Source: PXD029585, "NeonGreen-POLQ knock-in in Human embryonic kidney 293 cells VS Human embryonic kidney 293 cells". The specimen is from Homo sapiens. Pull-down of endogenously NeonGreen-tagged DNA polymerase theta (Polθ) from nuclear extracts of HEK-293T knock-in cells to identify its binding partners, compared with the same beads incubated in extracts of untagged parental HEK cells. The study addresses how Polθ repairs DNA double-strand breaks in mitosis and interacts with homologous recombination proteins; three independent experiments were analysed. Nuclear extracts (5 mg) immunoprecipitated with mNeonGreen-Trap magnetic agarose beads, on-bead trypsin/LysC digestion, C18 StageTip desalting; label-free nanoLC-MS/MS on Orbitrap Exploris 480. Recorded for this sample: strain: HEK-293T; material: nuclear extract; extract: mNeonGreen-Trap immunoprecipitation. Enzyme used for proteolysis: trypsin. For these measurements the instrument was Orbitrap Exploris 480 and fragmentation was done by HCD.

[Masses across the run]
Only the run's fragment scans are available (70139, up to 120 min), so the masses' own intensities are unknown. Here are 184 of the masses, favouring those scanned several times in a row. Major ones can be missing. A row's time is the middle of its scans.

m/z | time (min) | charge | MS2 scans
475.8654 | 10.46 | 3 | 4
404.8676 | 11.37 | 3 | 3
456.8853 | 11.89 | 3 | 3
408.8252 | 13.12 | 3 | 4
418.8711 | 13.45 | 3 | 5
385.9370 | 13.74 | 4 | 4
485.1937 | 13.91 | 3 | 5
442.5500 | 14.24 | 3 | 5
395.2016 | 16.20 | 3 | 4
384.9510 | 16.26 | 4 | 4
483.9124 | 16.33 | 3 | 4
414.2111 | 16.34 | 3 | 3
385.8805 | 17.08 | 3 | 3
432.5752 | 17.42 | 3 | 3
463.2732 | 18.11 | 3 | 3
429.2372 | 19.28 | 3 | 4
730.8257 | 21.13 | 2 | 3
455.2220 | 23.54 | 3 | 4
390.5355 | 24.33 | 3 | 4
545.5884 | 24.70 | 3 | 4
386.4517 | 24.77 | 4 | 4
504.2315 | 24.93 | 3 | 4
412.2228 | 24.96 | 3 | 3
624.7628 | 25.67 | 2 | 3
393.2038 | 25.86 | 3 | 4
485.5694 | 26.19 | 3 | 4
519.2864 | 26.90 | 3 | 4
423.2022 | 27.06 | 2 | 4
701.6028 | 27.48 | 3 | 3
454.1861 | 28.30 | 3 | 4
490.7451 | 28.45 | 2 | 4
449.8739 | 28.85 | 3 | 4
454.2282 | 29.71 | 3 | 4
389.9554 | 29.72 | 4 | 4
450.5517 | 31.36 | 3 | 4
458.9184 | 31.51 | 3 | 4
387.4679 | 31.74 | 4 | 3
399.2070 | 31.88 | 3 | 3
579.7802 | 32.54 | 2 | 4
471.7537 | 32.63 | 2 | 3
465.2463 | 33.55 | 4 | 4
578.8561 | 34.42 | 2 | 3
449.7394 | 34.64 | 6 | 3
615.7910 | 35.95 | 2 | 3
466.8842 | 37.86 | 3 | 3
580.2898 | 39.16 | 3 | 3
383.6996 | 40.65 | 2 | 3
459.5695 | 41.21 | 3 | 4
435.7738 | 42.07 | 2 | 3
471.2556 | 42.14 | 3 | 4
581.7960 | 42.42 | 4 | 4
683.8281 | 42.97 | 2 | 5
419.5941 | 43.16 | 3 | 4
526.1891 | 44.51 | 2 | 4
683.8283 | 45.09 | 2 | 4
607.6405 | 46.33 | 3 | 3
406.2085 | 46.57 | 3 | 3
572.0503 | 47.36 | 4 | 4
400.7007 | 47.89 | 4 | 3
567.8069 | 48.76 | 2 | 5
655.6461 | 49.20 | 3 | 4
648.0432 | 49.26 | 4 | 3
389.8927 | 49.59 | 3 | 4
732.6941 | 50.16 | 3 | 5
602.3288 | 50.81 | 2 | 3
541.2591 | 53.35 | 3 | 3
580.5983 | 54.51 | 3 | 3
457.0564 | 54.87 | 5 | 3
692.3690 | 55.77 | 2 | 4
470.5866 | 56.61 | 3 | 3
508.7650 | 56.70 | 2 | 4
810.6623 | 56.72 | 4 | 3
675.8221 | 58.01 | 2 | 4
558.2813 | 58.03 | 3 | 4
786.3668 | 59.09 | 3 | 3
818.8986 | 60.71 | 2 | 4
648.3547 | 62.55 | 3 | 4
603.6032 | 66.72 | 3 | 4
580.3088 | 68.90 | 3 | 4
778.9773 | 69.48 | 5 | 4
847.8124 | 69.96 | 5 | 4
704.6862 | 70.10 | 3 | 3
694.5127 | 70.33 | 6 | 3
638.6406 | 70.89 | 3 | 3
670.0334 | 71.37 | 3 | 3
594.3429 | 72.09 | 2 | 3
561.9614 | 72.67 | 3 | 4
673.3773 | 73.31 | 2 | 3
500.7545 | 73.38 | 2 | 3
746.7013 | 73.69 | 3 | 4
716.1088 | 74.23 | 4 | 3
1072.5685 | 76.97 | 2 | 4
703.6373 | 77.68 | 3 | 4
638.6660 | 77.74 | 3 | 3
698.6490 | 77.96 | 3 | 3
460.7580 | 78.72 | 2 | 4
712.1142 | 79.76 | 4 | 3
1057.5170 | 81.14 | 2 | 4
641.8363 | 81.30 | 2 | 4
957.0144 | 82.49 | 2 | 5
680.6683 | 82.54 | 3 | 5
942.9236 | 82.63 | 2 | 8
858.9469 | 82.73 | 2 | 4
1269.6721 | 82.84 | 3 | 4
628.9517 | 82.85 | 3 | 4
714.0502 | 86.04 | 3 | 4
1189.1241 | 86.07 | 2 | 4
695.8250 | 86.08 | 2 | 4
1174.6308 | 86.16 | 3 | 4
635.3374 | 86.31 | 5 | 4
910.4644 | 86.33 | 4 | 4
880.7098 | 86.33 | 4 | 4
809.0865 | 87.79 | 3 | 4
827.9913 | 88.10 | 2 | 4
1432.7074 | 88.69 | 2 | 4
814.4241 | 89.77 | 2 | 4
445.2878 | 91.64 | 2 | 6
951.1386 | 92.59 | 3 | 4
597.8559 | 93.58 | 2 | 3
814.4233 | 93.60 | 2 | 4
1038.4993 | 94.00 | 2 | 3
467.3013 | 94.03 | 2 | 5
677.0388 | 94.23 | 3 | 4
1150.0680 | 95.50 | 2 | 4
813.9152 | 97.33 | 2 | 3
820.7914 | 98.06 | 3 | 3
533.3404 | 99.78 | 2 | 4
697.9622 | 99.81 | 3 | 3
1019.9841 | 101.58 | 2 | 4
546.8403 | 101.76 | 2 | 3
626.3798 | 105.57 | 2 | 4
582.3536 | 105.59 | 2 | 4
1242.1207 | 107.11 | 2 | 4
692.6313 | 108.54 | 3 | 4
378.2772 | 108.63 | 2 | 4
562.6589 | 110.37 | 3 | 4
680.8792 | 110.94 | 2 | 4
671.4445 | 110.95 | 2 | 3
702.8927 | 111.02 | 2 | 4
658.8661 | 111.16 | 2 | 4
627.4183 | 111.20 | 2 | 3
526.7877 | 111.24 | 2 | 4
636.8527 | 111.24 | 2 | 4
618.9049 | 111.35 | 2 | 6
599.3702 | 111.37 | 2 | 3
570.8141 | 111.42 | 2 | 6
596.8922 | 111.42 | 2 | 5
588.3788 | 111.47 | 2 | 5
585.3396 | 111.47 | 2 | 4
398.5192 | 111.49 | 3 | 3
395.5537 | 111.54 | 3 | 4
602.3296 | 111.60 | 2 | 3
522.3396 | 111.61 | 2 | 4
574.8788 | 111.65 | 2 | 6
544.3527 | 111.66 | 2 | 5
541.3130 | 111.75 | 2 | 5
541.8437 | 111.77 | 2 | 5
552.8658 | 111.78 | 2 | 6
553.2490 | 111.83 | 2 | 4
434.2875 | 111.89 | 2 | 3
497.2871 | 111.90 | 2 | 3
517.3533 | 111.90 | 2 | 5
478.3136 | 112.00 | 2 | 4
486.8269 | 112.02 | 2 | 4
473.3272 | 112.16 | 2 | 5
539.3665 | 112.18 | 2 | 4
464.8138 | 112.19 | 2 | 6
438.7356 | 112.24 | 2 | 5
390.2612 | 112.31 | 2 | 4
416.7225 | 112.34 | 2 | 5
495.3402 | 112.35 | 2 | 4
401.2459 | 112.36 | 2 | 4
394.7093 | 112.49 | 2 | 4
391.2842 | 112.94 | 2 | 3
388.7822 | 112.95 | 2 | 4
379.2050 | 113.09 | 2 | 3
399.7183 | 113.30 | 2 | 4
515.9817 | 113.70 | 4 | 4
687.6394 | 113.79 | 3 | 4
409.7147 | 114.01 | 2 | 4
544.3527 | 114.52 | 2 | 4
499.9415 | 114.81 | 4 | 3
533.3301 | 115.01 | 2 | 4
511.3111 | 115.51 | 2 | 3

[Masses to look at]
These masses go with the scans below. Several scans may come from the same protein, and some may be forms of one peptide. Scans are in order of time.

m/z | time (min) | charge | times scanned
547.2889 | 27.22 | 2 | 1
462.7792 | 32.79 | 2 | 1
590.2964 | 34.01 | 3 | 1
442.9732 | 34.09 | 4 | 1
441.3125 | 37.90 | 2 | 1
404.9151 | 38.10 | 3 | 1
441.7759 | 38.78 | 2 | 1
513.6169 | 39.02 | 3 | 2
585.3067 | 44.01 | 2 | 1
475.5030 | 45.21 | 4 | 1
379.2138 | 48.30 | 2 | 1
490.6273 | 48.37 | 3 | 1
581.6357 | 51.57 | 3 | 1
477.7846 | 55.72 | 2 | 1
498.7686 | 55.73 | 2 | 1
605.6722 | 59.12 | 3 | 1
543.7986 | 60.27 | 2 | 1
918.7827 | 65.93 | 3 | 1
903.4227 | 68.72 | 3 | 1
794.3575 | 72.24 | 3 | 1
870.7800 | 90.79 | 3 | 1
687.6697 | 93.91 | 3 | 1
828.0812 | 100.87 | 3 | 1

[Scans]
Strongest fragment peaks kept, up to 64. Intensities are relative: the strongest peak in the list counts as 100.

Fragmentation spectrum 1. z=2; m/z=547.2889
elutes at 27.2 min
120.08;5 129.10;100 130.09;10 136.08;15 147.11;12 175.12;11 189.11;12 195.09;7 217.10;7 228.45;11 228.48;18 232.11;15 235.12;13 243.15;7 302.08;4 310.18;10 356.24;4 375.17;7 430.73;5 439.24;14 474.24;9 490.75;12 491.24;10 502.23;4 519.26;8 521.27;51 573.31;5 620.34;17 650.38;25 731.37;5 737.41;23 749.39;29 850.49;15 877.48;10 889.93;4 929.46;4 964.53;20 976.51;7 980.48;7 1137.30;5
Ions assigned: 129.10 y1-H2O, 130.09 y1-NH3, 136.08 imm(Y), 147.11 y1, 189.11 a2, 217.10 b2, 232.11 CK internal, 310.18 y2, 375.17 PNY internal, 430.73 y7-NH3++, 439.24 y7++, 474.24 b4, 490.75 y8++, 521.27 y4, 573.31 b5, 620.34 y5, 731.37 y6-H2O, 749.39 y6, 877.48 y7, 929.46 b8-H2O, 980.48 y8
Possible sequences: {"LCKEVPNYK": "99%"}
Source protein: Small ribosomal subunit protein eS25 (RPS25, P62851)

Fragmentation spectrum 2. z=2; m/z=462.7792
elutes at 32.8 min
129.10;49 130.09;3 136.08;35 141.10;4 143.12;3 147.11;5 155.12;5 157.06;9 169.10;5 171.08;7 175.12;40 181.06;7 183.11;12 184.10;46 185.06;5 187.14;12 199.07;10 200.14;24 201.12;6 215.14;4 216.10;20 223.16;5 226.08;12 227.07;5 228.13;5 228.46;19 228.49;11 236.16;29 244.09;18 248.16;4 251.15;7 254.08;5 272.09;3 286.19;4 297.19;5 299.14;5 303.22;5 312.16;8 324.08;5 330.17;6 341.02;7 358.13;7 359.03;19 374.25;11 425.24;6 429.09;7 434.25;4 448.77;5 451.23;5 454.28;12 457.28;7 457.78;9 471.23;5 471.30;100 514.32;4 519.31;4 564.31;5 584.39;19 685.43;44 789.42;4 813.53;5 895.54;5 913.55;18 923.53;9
Ions assigned: 129.10 y1-H2O, 130.09 y1-NH3, 147.11 y1, 223.16 a2, 248.16 y2, 251.15 b2, 451.23 b4, 564.31 b5
Possible sequences: {"HLEAILTK": "65%"}
Source protein: HEAT repeat-containing protein 1 (HEATR1, Q9H583), if the peptide is right

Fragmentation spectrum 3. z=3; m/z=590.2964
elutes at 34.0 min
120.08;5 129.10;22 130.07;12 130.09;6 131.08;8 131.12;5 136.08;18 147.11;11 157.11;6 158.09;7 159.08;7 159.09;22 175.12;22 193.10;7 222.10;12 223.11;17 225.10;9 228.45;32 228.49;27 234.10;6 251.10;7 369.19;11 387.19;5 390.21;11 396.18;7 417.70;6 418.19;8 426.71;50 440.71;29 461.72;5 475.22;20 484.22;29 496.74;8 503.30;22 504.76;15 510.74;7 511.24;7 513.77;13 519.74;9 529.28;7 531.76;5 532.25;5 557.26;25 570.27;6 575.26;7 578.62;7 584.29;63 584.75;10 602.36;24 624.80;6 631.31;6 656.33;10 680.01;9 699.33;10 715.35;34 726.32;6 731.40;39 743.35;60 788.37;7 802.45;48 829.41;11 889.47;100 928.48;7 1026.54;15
Ions assigned: 131.08 SA-CO internal, 157.11 y1-H2O, 158.09 y1-NH3, 159.08 SA internal, 159.09 imm(W), 175.12 y1, 225.10 HS internal, 369.19 b3, 387.19 SAEV internal, 390.21 y3, 440.71 b7++, 475.22 b8-H2O++, 484.22 b8++, 503.30 y4, 504.76 y9-H2O++, 510.74 b9-H2O++, 511.24 b9-NH3++, 513.77 y9++, 519.74 b9++, 529.28 a5, 557.26 b5, 575.26 b10-H2O++, 584.29 precursor-H2O+++, 602.36 y5, 624.80 b11-H2O++, 715.35 a6, 726.32 b6-NH3, 731.40 y6, 743.35 b6, 802.45 y7, 889.47 y8, 1026.54 y9
Possible sequences: {"RPDSTWHSAEVIQSR": "99%"}
Source protein: Histone acetyltransferase KAT8 (KAT8, Q9H7Z6)

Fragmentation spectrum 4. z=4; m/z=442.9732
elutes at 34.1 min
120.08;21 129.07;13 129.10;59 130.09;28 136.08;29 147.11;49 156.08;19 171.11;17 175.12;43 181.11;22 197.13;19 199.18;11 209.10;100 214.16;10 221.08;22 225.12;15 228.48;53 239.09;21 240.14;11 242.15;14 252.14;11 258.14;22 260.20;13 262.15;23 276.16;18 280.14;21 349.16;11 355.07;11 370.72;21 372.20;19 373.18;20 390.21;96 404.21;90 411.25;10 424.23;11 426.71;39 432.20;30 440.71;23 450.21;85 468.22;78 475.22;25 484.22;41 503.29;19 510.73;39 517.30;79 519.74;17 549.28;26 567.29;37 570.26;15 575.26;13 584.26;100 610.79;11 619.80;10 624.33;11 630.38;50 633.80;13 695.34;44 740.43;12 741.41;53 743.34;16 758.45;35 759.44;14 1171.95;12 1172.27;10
The same neutral mass as scan 3, at another charge and at about the same time. Shared peaks include scan 3's b6, b7++, b8++, b9++, y1, y3 and y4.
Ions assigned: 175.12 y1, 262.15 y2, 372.20 y3-H2O, 373.18 y3-NH3, 390.21 y3, 432.20 b7-NH3++, 440.71 b7++, 475.22 b8-H2O++, 484.22 b8++, 503.29 y4, 510.73 b9-H2O++, 519.74 b9++, 575.26 b10-H2O++, 584.26 b10++, 633.80 b11++, 743.34 b6
Possible sequences: {"RPDSTWHSAEVIQSR": "99%"}
Source protein: Histone acetyltransferase KAT8 (KAT8, Q9H7Z6)
Further peaks fit a co-eluting peptide: HAASTVQILGAEK [z=3] - 147.11 y1, 209.10 b2, 276.16 y2, 280.14 b3, 404.21 y4, 468.22 b5, 517.30 y5, 567.29 b6, 630.38 y6, 695.34 b7

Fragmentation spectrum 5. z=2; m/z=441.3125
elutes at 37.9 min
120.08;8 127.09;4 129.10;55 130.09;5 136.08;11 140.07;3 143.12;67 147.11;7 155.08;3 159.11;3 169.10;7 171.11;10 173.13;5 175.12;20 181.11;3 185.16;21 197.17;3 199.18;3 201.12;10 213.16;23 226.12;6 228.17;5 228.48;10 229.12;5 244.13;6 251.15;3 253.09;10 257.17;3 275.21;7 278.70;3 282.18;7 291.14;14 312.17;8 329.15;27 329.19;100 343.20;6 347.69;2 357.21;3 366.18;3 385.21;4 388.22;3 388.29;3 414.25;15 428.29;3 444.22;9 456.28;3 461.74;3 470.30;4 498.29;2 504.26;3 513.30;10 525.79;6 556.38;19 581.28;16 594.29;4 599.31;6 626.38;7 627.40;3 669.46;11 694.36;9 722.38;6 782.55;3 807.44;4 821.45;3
Ions assigned: 129.10 y1-H2O, 130.09 y1-NH3, 147.11 y1, 185.16 a2, 213.16 b2, 275.21 y2, 278.70 y5++, 388.29 y3, 556.38 y5, 669.46 y6, 782.55 y7
Possible sequences: {"VLLPAIKK": "99%"}
Source protein: HEAT repeat-containing protein 1 (HEATR1, Q9H583)
Further peaks fit a co-eluting peptide: GIVKDIIHDPGR [z=3] - 171.11 b2, 175.12 y1, 329.19 y3, 444.22 y4, 513.30 b5, 581.28 y5, 626.38 b6, 694.36 y6, 807.44 y7

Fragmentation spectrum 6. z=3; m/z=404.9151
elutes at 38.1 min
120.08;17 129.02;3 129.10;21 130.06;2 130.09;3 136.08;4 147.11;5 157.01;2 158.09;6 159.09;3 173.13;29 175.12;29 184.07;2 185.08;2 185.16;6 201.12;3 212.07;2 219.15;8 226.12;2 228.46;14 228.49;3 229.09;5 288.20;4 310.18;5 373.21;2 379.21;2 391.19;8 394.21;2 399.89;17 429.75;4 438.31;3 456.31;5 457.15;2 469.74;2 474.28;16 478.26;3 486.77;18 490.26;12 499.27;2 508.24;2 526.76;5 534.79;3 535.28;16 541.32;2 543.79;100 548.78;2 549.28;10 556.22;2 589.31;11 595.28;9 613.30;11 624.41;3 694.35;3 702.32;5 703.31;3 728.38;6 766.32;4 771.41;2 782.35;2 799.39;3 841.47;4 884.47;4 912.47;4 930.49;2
Ions assigned: 158.09 y1-NH3, 175.12 y1, 379.21 y7++, 391.19 y3, 438.31 b4-H2O, 456.31 b4, 490.26 y4, 624.41 b6
Possible sequences: {"KLITPAVVSER": "75%"}
Source protein: Small ribosomal subunit protein eS25 (RPS25, P62851), if the peptide is right

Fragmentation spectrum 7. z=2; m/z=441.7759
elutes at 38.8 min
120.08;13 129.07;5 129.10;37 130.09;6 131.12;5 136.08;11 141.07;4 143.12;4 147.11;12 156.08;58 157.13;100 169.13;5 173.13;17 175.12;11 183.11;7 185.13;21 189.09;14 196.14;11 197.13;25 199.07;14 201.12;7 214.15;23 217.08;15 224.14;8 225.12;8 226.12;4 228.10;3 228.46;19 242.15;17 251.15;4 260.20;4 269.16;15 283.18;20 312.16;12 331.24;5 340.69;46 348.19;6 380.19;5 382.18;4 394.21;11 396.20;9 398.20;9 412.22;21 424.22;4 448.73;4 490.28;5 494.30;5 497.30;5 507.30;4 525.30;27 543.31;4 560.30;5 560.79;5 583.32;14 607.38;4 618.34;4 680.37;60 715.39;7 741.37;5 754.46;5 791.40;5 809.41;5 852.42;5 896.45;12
Ions assigned: 120.08 imm(F), 129.10 y1-H2O, 130.09 y1-NH3, 136.08 imm(Y), 147.11 y1, 260.20 y2, 331.24 y3, 494.30 y4, 607.38 y5, 754.46 y6
Possible sequences: {"KFIYALK": "90%"}
Source protein: HEAT repeat-containing protein 1 (HEATR1, Q9H583)

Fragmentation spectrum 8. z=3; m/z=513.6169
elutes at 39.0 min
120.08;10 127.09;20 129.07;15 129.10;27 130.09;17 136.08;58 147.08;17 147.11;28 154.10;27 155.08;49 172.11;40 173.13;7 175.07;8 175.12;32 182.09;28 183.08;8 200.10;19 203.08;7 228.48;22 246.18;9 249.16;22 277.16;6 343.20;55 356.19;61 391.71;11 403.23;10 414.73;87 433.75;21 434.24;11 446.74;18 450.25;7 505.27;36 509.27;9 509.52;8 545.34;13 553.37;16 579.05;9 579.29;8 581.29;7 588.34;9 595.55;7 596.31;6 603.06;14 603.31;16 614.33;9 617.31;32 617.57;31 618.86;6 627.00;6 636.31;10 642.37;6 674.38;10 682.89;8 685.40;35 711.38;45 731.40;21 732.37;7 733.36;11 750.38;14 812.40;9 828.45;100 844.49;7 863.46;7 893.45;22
Ions assigned: 129.10 y1-H2O, 130.09 y1-NH3, 147.08 a2, 147.11 y1, 175.07 b2, 246.18 y2, 545.34 y10++, 553.37 y5, 618.86 y11++, 674.38 y12-NH3++, 682.89 y12++
Possible sequences: {"SSQM[Oxidation]PRPSVPPLVK": "90%"}
Source protein: Nucleoporin NDC1 (NDC1, Q9BTX1)

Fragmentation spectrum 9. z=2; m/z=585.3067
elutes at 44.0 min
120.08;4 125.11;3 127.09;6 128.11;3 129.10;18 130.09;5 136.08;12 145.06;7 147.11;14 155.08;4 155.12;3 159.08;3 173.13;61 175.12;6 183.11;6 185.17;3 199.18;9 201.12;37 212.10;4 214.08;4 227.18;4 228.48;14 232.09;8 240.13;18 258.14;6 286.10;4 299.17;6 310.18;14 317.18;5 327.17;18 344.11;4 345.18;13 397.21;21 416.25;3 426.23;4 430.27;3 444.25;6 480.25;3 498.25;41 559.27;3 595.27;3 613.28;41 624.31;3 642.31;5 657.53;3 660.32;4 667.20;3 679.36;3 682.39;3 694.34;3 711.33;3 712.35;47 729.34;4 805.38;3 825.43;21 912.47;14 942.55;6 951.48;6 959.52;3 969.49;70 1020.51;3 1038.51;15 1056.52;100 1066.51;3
Ions assigned: 129.10 y1-H2O, 130.09 y1-NH3, 136.08 imm(Y), 145.06 SG internal, 147.11 y1, 173.13 a2, 183.11 b2-H2O, 201.12 b2, 214.08 SGS-H2O internal, 232.09 SGS internal, 240.13 b3-H2O, 258.14 b3, 310.18 y2, 317.18 a4, 327.17 b4-H2O, 345.18 b4, 397.21 y3, 480.25 y4-H2O, 498.25 y4, 595.27 y5-H2O, 613.28 y5, 694.34 y6-H2O, 712.35 y6, 825.43 y7, 912.47 y8, 951.48 y9-H2O, 969.49 y9, 1038.51 y10-H2O, 1056.52 y10
Possible sequences: {"ISGSLVDTSYK": "99%"}
Source protein: Nucleoporin NDC1 (NDC1, Q9BTX1)

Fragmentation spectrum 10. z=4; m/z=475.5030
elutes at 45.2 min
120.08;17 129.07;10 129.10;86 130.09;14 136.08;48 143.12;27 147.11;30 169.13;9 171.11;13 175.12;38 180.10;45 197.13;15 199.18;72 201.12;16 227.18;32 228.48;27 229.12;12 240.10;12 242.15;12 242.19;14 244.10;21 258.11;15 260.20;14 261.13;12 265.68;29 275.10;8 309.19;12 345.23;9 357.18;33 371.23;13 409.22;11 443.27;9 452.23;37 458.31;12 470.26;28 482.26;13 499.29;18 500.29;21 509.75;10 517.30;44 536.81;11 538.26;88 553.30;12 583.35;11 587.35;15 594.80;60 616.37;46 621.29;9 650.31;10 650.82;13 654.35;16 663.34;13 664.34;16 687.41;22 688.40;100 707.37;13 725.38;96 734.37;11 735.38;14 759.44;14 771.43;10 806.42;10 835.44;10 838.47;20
Ions assigned: 175.12 y1, 199.18 a2, 227.18 b2, 265.68 y4++, 357.18 LQD internal, 452.23 y7++, 470.26 b4, 509.75 y8++, 538.26 y9++, 594.80 y10++
Possible sequences: {"LLQDLQLGDEEDARKR": "99%"}
Source protein: Ribosome biogenesis protein BMS1 homolog (BMS1, Q14692)
Further peaks fit a co-eluting peptide: LKEYEAAVEQLK [z=3] - 147.11 y1, 242.19 b2, 260.20 y2, 517.30 y4, 616.37 y5, 663.34 b5, 687.41 y6, 734.37 b6

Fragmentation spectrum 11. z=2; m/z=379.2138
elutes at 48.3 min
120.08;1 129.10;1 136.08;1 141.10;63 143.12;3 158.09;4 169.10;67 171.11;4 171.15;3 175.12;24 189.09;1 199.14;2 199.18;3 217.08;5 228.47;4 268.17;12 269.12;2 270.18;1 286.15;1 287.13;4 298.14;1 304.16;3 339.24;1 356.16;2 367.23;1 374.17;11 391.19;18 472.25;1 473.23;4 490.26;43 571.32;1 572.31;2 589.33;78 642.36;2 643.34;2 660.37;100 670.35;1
Ions assigned: 141.10 a2, 143.12 AV-CO internal, 158.09 y1-NH3, 169.10 b2, 171.11 AV internal, 171.15 VV-CO internal, 175.12 y1, 189.09 SE-CO internal, 199.14 VV internal, 217.08 SE internal, 268.17 b3, 270.18 AVV internal, 286.15 y2-H2O, 287.13 y2-NH3, 304.16 y2, 339.24 a4, 367.23 b4, 374.17 y3-NH3, 391.19 y3, 472.25 y4-H2O, 473.23 y4-NH3, 490.26 y4, 571.32 y5-H2O, 572.31 y5-NH3, 589.33 y5, 642.36 y6-H2O, 643.34 y6-NH3, 660.37 y6
Possible sequences: {"PAVVSER": "99%"}
Source protein: Small ribosomal subunit protein eS25 (RPS25, P62851)

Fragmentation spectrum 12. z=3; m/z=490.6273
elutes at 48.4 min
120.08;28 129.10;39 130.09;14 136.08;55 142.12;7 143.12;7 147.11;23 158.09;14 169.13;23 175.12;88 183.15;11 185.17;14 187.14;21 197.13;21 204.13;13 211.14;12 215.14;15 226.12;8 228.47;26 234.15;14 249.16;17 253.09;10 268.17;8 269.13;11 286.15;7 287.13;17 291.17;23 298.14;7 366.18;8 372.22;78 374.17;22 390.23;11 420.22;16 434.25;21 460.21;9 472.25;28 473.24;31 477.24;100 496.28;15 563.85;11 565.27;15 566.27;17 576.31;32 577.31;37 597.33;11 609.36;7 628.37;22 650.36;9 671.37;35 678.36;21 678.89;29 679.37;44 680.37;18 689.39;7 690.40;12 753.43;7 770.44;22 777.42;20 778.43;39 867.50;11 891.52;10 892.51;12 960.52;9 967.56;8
Ions assigned: 129.10 y1-H2O, 130.09 y1-NH3, 147.11 y1, 187.14 a2, 197.13 b2-H2O, 204.13 y2, 215.14 b2, 291.17 y3, 372.22 y4-H2O, 390.23 y4, 563.85 y11++, 628.37 y12++, 678.89 y13++, 967.56 b9
Possible sequences: {"LTEIRGPVTIVSGK": "99%"}
Source protein: Ribosome biogenesis protein BMS1 homolog (BMS1, Q14692)

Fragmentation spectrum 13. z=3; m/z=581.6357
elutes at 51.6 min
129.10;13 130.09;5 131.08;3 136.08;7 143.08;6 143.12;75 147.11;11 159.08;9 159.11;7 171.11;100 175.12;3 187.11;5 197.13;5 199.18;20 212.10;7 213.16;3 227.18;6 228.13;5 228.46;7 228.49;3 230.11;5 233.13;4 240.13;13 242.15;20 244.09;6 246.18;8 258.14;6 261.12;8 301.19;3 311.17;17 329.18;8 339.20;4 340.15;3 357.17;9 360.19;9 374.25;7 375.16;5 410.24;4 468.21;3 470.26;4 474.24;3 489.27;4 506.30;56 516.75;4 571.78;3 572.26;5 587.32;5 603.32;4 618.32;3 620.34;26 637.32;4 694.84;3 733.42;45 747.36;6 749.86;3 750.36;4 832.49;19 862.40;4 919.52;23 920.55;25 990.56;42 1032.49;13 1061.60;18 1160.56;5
Compared with scan 10, the neutral mass is about 156.10 Da lighter. Shared peaks include that scan's b2 and b4. Moved by the same mass, divided by the ion's charge: that scan's y10++ to 516.75 (y9++ here).
Ions assigned: 129.10 y1-H2O, 130.09 y1-NH3, 147.11 y1, 199.18 a2, 227.18 b2, 374.25 y3, 470.26 b4, 489.27 y4, 516.75 y9++, 571.78 y10-H2O++, 572.26 y10-NH3++, 618.32 y5, 637.32 y11++, 694.84 y12++, 747.36 y6, 749.86 y13-H2O++, 750.36 y13-NH3++, 862.40 y7, 1032.49 y9, 1160.56 y10
Possible sequences: {"LLQDLQLGDEEDARK": "90%"}
Source protein: Ribosome biogenesis protein BMS1 homolog (BMS1, Q14692)
Further peaks fit a co-eluting peptide: VAASVLNPYVK [z=2] - 171.11 b2, 242.15 b3, 246.18 y2, 329.18 b4, 506.30 y4, 620.34 y5, 733.42 y6, 832.49 y7, 919.52 y8, 990.56 y9, 1061.60 y10

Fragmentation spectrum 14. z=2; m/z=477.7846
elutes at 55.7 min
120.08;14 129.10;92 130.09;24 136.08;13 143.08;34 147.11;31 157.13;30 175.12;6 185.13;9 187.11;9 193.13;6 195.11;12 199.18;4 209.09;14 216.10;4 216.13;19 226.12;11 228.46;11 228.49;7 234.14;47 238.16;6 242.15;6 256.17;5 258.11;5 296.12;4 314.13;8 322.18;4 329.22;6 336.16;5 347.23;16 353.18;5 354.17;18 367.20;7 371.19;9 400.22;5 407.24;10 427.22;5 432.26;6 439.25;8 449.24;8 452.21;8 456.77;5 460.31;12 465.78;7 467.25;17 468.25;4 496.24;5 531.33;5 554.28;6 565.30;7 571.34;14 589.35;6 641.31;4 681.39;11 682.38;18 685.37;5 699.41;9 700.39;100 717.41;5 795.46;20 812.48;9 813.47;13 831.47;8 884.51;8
Ions assigned: 129.10 y1-H2O, 130.09 y1-NH3, 143.08 b2, 147.11 y1, 216.13 y2-H2O, 234.14 y2, 238.16 b3-H2O, 256.17 b3, 329.22 y3-H2O, 347.23 y3, 353.18 LQE[Dehydrated] internal, 367.20 b4-NH3, 460.31 y4, 571.34 y5, 681.39 y6-H2O, 682.38 y6-NH3, 699.41 y6, 795.46 y7-NH3, 812.48 y7
Possible sequences: {"AALQE[Dehydrated]LLSK": "85%"}
Source protein: Small ribosomal subunit protein eS25 (RPS25, P62851)

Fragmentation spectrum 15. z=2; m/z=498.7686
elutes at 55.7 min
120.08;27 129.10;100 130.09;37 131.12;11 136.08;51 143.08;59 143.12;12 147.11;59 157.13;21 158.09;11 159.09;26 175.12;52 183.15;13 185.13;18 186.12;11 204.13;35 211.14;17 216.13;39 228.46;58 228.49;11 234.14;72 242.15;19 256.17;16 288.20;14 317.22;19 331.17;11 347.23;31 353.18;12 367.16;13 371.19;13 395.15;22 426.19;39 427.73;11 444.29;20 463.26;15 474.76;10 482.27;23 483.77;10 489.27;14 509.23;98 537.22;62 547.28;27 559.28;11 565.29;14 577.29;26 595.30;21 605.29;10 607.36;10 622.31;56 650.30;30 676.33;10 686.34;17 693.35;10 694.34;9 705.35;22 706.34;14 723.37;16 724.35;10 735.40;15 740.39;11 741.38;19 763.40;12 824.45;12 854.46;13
Relative to scan 14, this peptide measures about 41.97 Da heavier. Shared peaks include scan 14's b2, b3, y1, y2 and y3. Moved by the same mass: scan 14's y6 to 741.38, y7 to 854.46.
Ions assigned: 129.10 y1-H2O, 130.09 y1-NH3, 143.08 b2, 147.11 y1, 216.13 y2-H2O, 234.14 y2, 256.17 b3, 347.23 y3, 371.19 y6++, 395.15 LQE[Cation:Al] internal, 427.73 y7++, 463.26 y8++, 509.23 a5, 537.22 b5, 595.30 y5-H2O, 622.31 a6, 650.30 b6, 723.37 y6-H2O, 724.35 y6-NH3, 735.40 a7, 741.38 y6, 763.40 b7, 854.46 y7
Possible sequences: {"AALQELLSK, carrying an aluminium ion in place of three protons (+23.958 Da) at an undetermined site": "90%"}
Source protein: Small ribosomal subunit protein eS25 (RPS25, P62851)

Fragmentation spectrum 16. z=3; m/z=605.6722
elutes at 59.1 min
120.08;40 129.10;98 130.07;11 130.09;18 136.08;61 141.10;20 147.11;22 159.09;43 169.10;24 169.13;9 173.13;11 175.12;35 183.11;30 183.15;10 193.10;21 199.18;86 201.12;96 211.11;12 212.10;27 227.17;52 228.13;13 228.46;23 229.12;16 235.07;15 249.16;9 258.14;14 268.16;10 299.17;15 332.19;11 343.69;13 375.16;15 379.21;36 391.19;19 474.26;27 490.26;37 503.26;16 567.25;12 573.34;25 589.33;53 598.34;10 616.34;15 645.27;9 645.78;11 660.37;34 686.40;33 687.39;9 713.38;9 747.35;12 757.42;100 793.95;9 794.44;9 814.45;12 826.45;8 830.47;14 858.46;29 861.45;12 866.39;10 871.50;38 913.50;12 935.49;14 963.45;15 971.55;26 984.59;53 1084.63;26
Relative to scan 11, this peptide measures about 1057.58 Da heavier. Shared peaks include that scan's y1, y3, y4, y5 and y6.
Ions assigned: 136.08 imm(Y), 175.12 y1, 201.12 a2, 211.11 b2-H2O, 229.12 b2, 268.16 PAV internal, 375.16 PNY internal, 379.21 y7++, 391.19 y3, 490.26 y4, 503.26 PNYK internal, 589.33 y5, 616.34 PNYKL internal, 660.37 y6, 757.42 y7, 793.95 y14++, 826.45 b7-H2O, 858.46 y8, 971.55 y9, 1084.63 y10
Possible sequences: {"EVPNYKLITPAVVSER": "99%"}
Source protein: Small ribosomal subunit protein eS25 (RPS25, P62851)
Further peaks fit a co-eluting peptide: IILNALVAQQK [z=2] - 147.11 y1, 227.17 b2, 474.26 y4, 573.34 y5, 871.50 y8, 984.59 y9

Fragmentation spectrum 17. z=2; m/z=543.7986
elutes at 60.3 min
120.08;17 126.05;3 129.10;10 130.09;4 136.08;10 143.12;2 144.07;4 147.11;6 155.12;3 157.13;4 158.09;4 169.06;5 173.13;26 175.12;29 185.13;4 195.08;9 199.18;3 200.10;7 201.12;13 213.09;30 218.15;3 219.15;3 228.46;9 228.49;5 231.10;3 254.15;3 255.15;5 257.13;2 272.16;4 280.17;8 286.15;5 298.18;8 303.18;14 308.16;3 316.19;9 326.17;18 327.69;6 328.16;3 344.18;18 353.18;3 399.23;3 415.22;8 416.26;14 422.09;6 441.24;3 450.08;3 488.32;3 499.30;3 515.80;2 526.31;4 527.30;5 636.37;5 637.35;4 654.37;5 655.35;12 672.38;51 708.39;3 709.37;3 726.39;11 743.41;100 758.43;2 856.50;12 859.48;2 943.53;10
Ions assigned: 144.07 b1, 157.13 LA-CO internal, 158.09 y1-NH3, 173.13 SL-CO internal, 175.12 y1, 185.13 LA internal, 200.10 AQ internal, 201.12 SL internal, 213.09 b2-H2O, 231.10 b2, 257.13 QQ internal, 286.15 y2-NH3, 303.18 y2, 316.19 a3, 326.17 b3-H2O, 328.16 AQQ internal, 344.18 b3, 399.23 y3-NH3, 415.22 b4, 416.26 y3, 441.24 LAQQ internal, 526.31 y4-H2O, 527.30 y4-NH3, 655.35 y5-NH3, 672.38 y5, 726.39 y6-NH3, 743.41 y6, 856.50 y7, 943.53 y8
Possible sequences: {"[Acetyl]-TSLAQQLQR": "99%"}
Source protein: HEAT repeat-containing protein 1 (HEATR1, Q9H583)

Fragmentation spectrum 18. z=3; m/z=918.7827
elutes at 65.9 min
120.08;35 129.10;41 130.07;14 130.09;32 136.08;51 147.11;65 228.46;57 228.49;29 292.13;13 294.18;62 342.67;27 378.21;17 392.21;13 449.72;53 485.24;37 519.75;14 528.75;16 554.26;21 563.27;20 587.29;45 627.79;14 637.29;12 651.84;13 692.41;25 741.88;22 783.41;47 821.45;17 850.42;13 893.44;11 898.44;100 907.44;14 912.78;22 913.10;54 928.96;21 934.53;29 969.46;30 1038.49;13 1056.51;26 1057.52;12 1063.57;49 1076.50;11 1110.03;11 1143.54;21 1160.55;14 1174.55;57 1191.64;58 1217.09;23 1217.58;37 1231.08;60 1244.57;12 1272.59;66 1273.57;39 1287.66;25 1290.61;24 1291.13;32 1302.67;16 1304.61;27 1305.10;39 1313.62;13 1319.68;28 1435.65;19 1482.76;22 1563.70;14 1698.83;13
Ions assigned: 120.08 imm(F), 129.10 y1-H2O, 130.09 y1-NH3, 136.08 imm(Y), 147.11 y1, 292.13 YQ internal, 294.18 y2, 342.67 b7++, 392.21 b8++, 449.72 b9++, 485.24 b10++, 519.75 b11-H2O++, 528.75 b11++, 563.27 b12-H2O++, 587.29 b6, 627.79 b13-H2O++, 651.84 y10-NH3++, 692.41 y5, 741.88 y11++, 783.41 b8, 821.45 y6, 893.44 y14++, 898.44 b9, 912.78 precursor-H2O+++, 913.10 precursor-NH3+++, 928.96 y15++, 934.53 y7, 969.46 b10, 1038.49 b11-H2O, 1056.51 b11, 1063.57 y8, 1110.03 b20++, 1143.54 b12, 1174.55 b21++, 1191.64 y9, 1231.08 b22++, 1272.59 b13, 1290.61 y23-H2O++, 1291.13 y23-NH3++, 1302.67 y10-NH3, 1304.61 b23++, 1319.68 y10, 1435.65 b14, 1482.76 y11, 1563.70 b15, 1698.83 y13
Possible sequences: {"RQTSGGPVDASSEYQQELERELFK": "99%"}
Source protein: ATP synthase peripheral stalk subunit F6, mitochondrial (ATP5PF, P18859)

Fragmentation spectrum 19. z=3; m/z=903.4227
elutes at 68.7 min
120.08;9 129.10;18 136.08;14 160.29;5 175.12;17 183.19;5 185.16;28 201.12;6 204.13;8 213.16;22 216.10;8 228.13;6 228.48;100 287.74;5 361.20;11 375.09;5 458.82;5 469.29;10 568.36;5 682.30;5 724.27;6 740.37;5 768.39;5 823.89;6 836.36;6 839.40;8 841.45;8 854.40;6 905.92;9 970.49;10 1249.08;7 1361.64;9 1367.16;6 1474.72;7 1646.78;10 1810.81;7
Ions assigned: 120.08 imm(F), 129.10 y1-H2O, 136.08 imm(Y), 185.16 a2, 204.13 y2, 213.16 b2, 469.29 y4, 568.36 y5, 823.89 y15++, 841.45 y8, 970.49 y9, 1474.72 y13, 1646.78 y15
Possible sequences: {"VLAEDEELYGDFEDLETGDVHKGK": "90%"}
Source protein: Ribosome biogenesis protein BMS1 homolog (BMS1, Q14692)

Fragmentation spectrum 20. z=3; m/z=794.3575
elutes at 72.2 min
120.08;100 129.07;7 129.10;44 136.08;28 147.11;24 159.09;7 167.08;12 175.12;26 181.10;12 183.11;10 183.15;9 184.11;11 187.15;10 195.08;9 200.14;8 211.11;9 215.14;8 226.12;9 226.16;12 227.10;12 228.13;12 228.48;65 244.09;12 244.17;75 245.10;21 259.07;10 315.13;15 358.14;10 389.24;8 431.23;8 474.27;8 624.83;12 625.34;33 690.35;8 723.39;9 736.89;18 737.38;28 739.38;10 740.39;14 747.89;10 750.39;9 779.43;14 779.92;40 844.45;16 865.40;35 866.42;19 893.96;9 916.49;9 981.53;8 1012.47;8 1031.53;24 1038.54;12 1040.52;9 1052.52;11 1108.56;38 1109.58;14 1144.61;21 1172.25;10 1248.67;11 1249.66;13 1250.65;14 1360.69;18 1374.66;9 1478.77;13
Ions assigned: 120.08 imm(F), 129.10 y1-H2O, 147.11 y1, 226.16 y2-H2O, 244.17 y2, 259.07 b2-NH3, 1108.56 y9
Possible sequences: {"QM[Oxidation]FGNADMNTFPTFKFEDPK": "50%", "QMFGNADM[Oxidation]NTFPTFKFEDPK": "10%"}
Source protein: ATP synthase peripheral stalk subunit F6, mitochondrial (ATP5PF, P18859), if the peptide is right

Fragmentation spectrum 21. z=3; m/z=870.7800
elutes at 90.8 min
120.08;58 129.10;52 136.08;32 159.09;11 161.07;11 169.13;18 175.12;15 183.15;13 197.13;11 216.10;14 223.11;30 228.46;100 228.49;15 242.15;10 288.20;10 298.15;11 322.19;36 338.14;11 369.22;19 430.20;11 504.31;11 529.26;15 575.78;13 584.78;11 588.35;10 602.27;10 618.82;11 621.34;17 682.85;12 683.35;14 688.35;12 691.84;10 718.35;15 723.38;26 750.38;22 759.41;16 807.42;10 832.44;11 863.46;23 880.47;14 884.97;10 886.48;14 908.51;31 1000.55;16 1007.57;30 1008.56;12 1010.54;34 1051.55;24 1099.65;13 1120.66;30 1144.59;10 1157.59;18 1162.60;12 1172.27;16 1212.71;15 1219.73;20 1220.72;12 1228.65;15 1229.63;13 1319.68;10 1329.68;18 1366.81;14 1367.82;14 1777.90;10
Ions assigned: 120.08 imm(F), 175.12 y1, 322.19 y2, 575.78 b10-H2O++, 584.78 b10++, 621.34 y5, 682.85 b12-H2O++, 683.35 b12-H2O++ 13C, 688.35 b6, 691.84 b12++, 718.35 b13-H2O++, 750.38 y6, 863.46 y7, 1010.54 y8, 1157.59 y9, 1228.65 y10, 1329.68 y11
Possible sequences: {"KEELTSHQSQLTAFFLEALDFR": "99%"}
Source protein: HEAT repeat-containing protein 1 (HEATR1, Q9H583)

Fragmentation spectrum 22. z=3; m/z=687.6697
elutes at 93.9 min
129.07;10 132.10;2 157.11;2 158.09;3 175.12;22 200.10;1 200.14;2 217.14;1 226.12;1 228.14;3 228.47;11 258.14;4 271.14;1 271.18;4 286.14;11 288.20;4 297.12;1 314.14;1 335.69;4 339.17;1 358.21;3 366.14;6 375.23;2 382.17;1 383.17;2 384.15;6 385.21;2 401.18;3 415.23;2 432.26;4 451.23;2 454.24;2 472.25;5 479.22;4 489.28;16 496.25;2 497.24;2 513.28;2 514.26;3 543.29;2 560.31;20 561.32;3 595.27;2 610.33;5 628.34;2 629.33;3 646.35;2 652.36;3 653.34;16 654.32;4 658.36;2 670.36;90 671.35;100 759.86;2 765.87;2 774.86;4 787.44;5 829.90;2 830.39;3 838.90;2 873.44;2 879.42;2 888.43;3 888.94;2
Ions assigned: no assignments
Possible sequences: unknown

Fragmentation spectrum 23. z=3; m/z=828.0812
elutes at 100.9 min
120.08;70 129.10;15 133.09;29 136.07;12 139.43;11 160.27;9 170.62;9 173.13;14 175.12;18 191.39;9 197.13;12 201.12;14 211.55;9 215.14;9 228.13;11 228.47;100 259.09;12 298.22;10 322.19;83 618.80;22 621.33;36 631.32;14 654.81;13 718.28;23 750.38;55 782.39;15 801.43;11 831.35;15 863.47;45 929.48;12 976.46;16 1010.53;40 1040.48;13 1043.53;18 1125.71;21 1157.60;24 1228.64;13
Relative to scan 21, the neutral mass is about 128.10 Da lighter. Recurring here: scan 21's y1, y2, y5, y6, y7, y8, y9 and y10.
Ions assigned: 120.08 imm(F), 175.12 y1, 197.13 LT-H2O internal, 215.14 LT internal, 259.09 b2, 322.19 y2, 618.80 b11-H2O++, 621.33 y5, 654.81 b12-NH3++, 750.38 y6, 863.47 y7, 1010.53 y8, 1040.48 b9, 1157.60 y9, 1228.64 y10
Possible sequences: {"EELTSHQSQLTAFFLEALDFR": "99%"}
Source protein: HEAT repeat-containing protein 1 (HEATR1, Q9H583)

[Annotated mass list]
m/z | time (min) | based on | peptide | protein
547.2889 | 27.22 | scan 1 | LCKEVPNYK | RPS25
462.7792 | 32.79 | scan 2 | HLEAILTK (uncertain) | HEATR1, if the peptide is right
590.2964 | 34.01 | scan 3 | RPDSTWHSAEVIQSR | KAT8
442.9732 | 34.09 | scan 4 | RPDSTWHSAEVIQSR | KAT8
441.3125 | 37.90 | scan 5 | VLLPAIKK | HEATR1
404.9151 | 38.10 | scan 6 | KLITPAVVSER (uncertain) | RPS25, if the peptide is right
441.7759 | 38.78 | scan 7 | KFIYALK | HEATR1
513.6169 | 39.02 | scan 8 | SSQM[Oxidation]PRPSVPPLVK | NDC1
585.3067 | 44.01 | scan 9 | ISGSLVDTSYK | NDC1
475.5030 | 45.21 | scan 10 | LLQDLQLGDEEDARKR | BMS1
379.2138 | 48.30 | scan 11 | PAVVSER | RPS25
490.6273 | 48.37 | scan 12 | LTEIRGPVTIVSGK | BMS1
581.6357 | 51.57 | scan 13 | LLQDLQLGDEEDARK | BMS1
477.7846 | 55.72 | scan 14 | AALQE[Dehydrated]LLSK | RPS25
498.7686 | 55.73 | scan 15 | AALQELLSK with an aluminium ion in place of three protons (+23.958 Da) (unlocalised) | RPS25
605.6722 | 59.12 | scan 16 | EVPNYKLITPAVVSER | RPS25
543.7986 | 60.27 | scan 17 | [Acetyl]-TSLAQQLQR | HEATR1
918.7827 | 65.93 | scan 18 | RQTSGGPVDASSEYQQELERELFK | ATP5PF
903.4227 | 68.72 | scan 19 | VLAEDEELYGDFEDLETGDVHKGK | BMS1
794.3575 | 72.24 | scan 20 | QM[Oxidation]FGNADMNTFPTFKFEDPK (uncertain) | ATP5PF, if the peptide is right
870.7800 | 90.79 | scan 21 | KEELTSHQSQLTAFFLEALDFR | HEATR1
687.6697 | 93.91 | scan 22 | not assigned | -
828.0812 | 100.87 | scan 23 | EELTSHQSQLTAFFLEALDFR | HEATR1

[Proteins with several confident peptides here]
- Scans 1, 11, 14, 15 and 16: 4 peptides of Small ribosomal subunit protein eS25 (RPS25, P62851). These scans cover residues 58-76 and 86-94 of its 125 residues. Scan 6 may belong here too.
- Scans 5, 7, 17, 21 and 23: 5 peptides of HEAT repeat-containing protein 1 (HEATR1, Q9H583). These scans cover residues 2-10, 795-801, 1821-1828 and 1857-1878 of its 2144 residues. Scan 2 may belong here too.
- Scans 8 and 9: 2 peptides of Nucleoporin NDC1 (NDC1, Q9BTX1). These scans cover residues 417-430 and 618-628 of its 674 residues.
- Scans 10, 12, 13 and 19: 4 peptides of Ribosome biogenesis protein BMS1 homolog (BMS1, Q14692). These scans cover residues 25-40, 111-124 and 772-795 of its 1282 residues.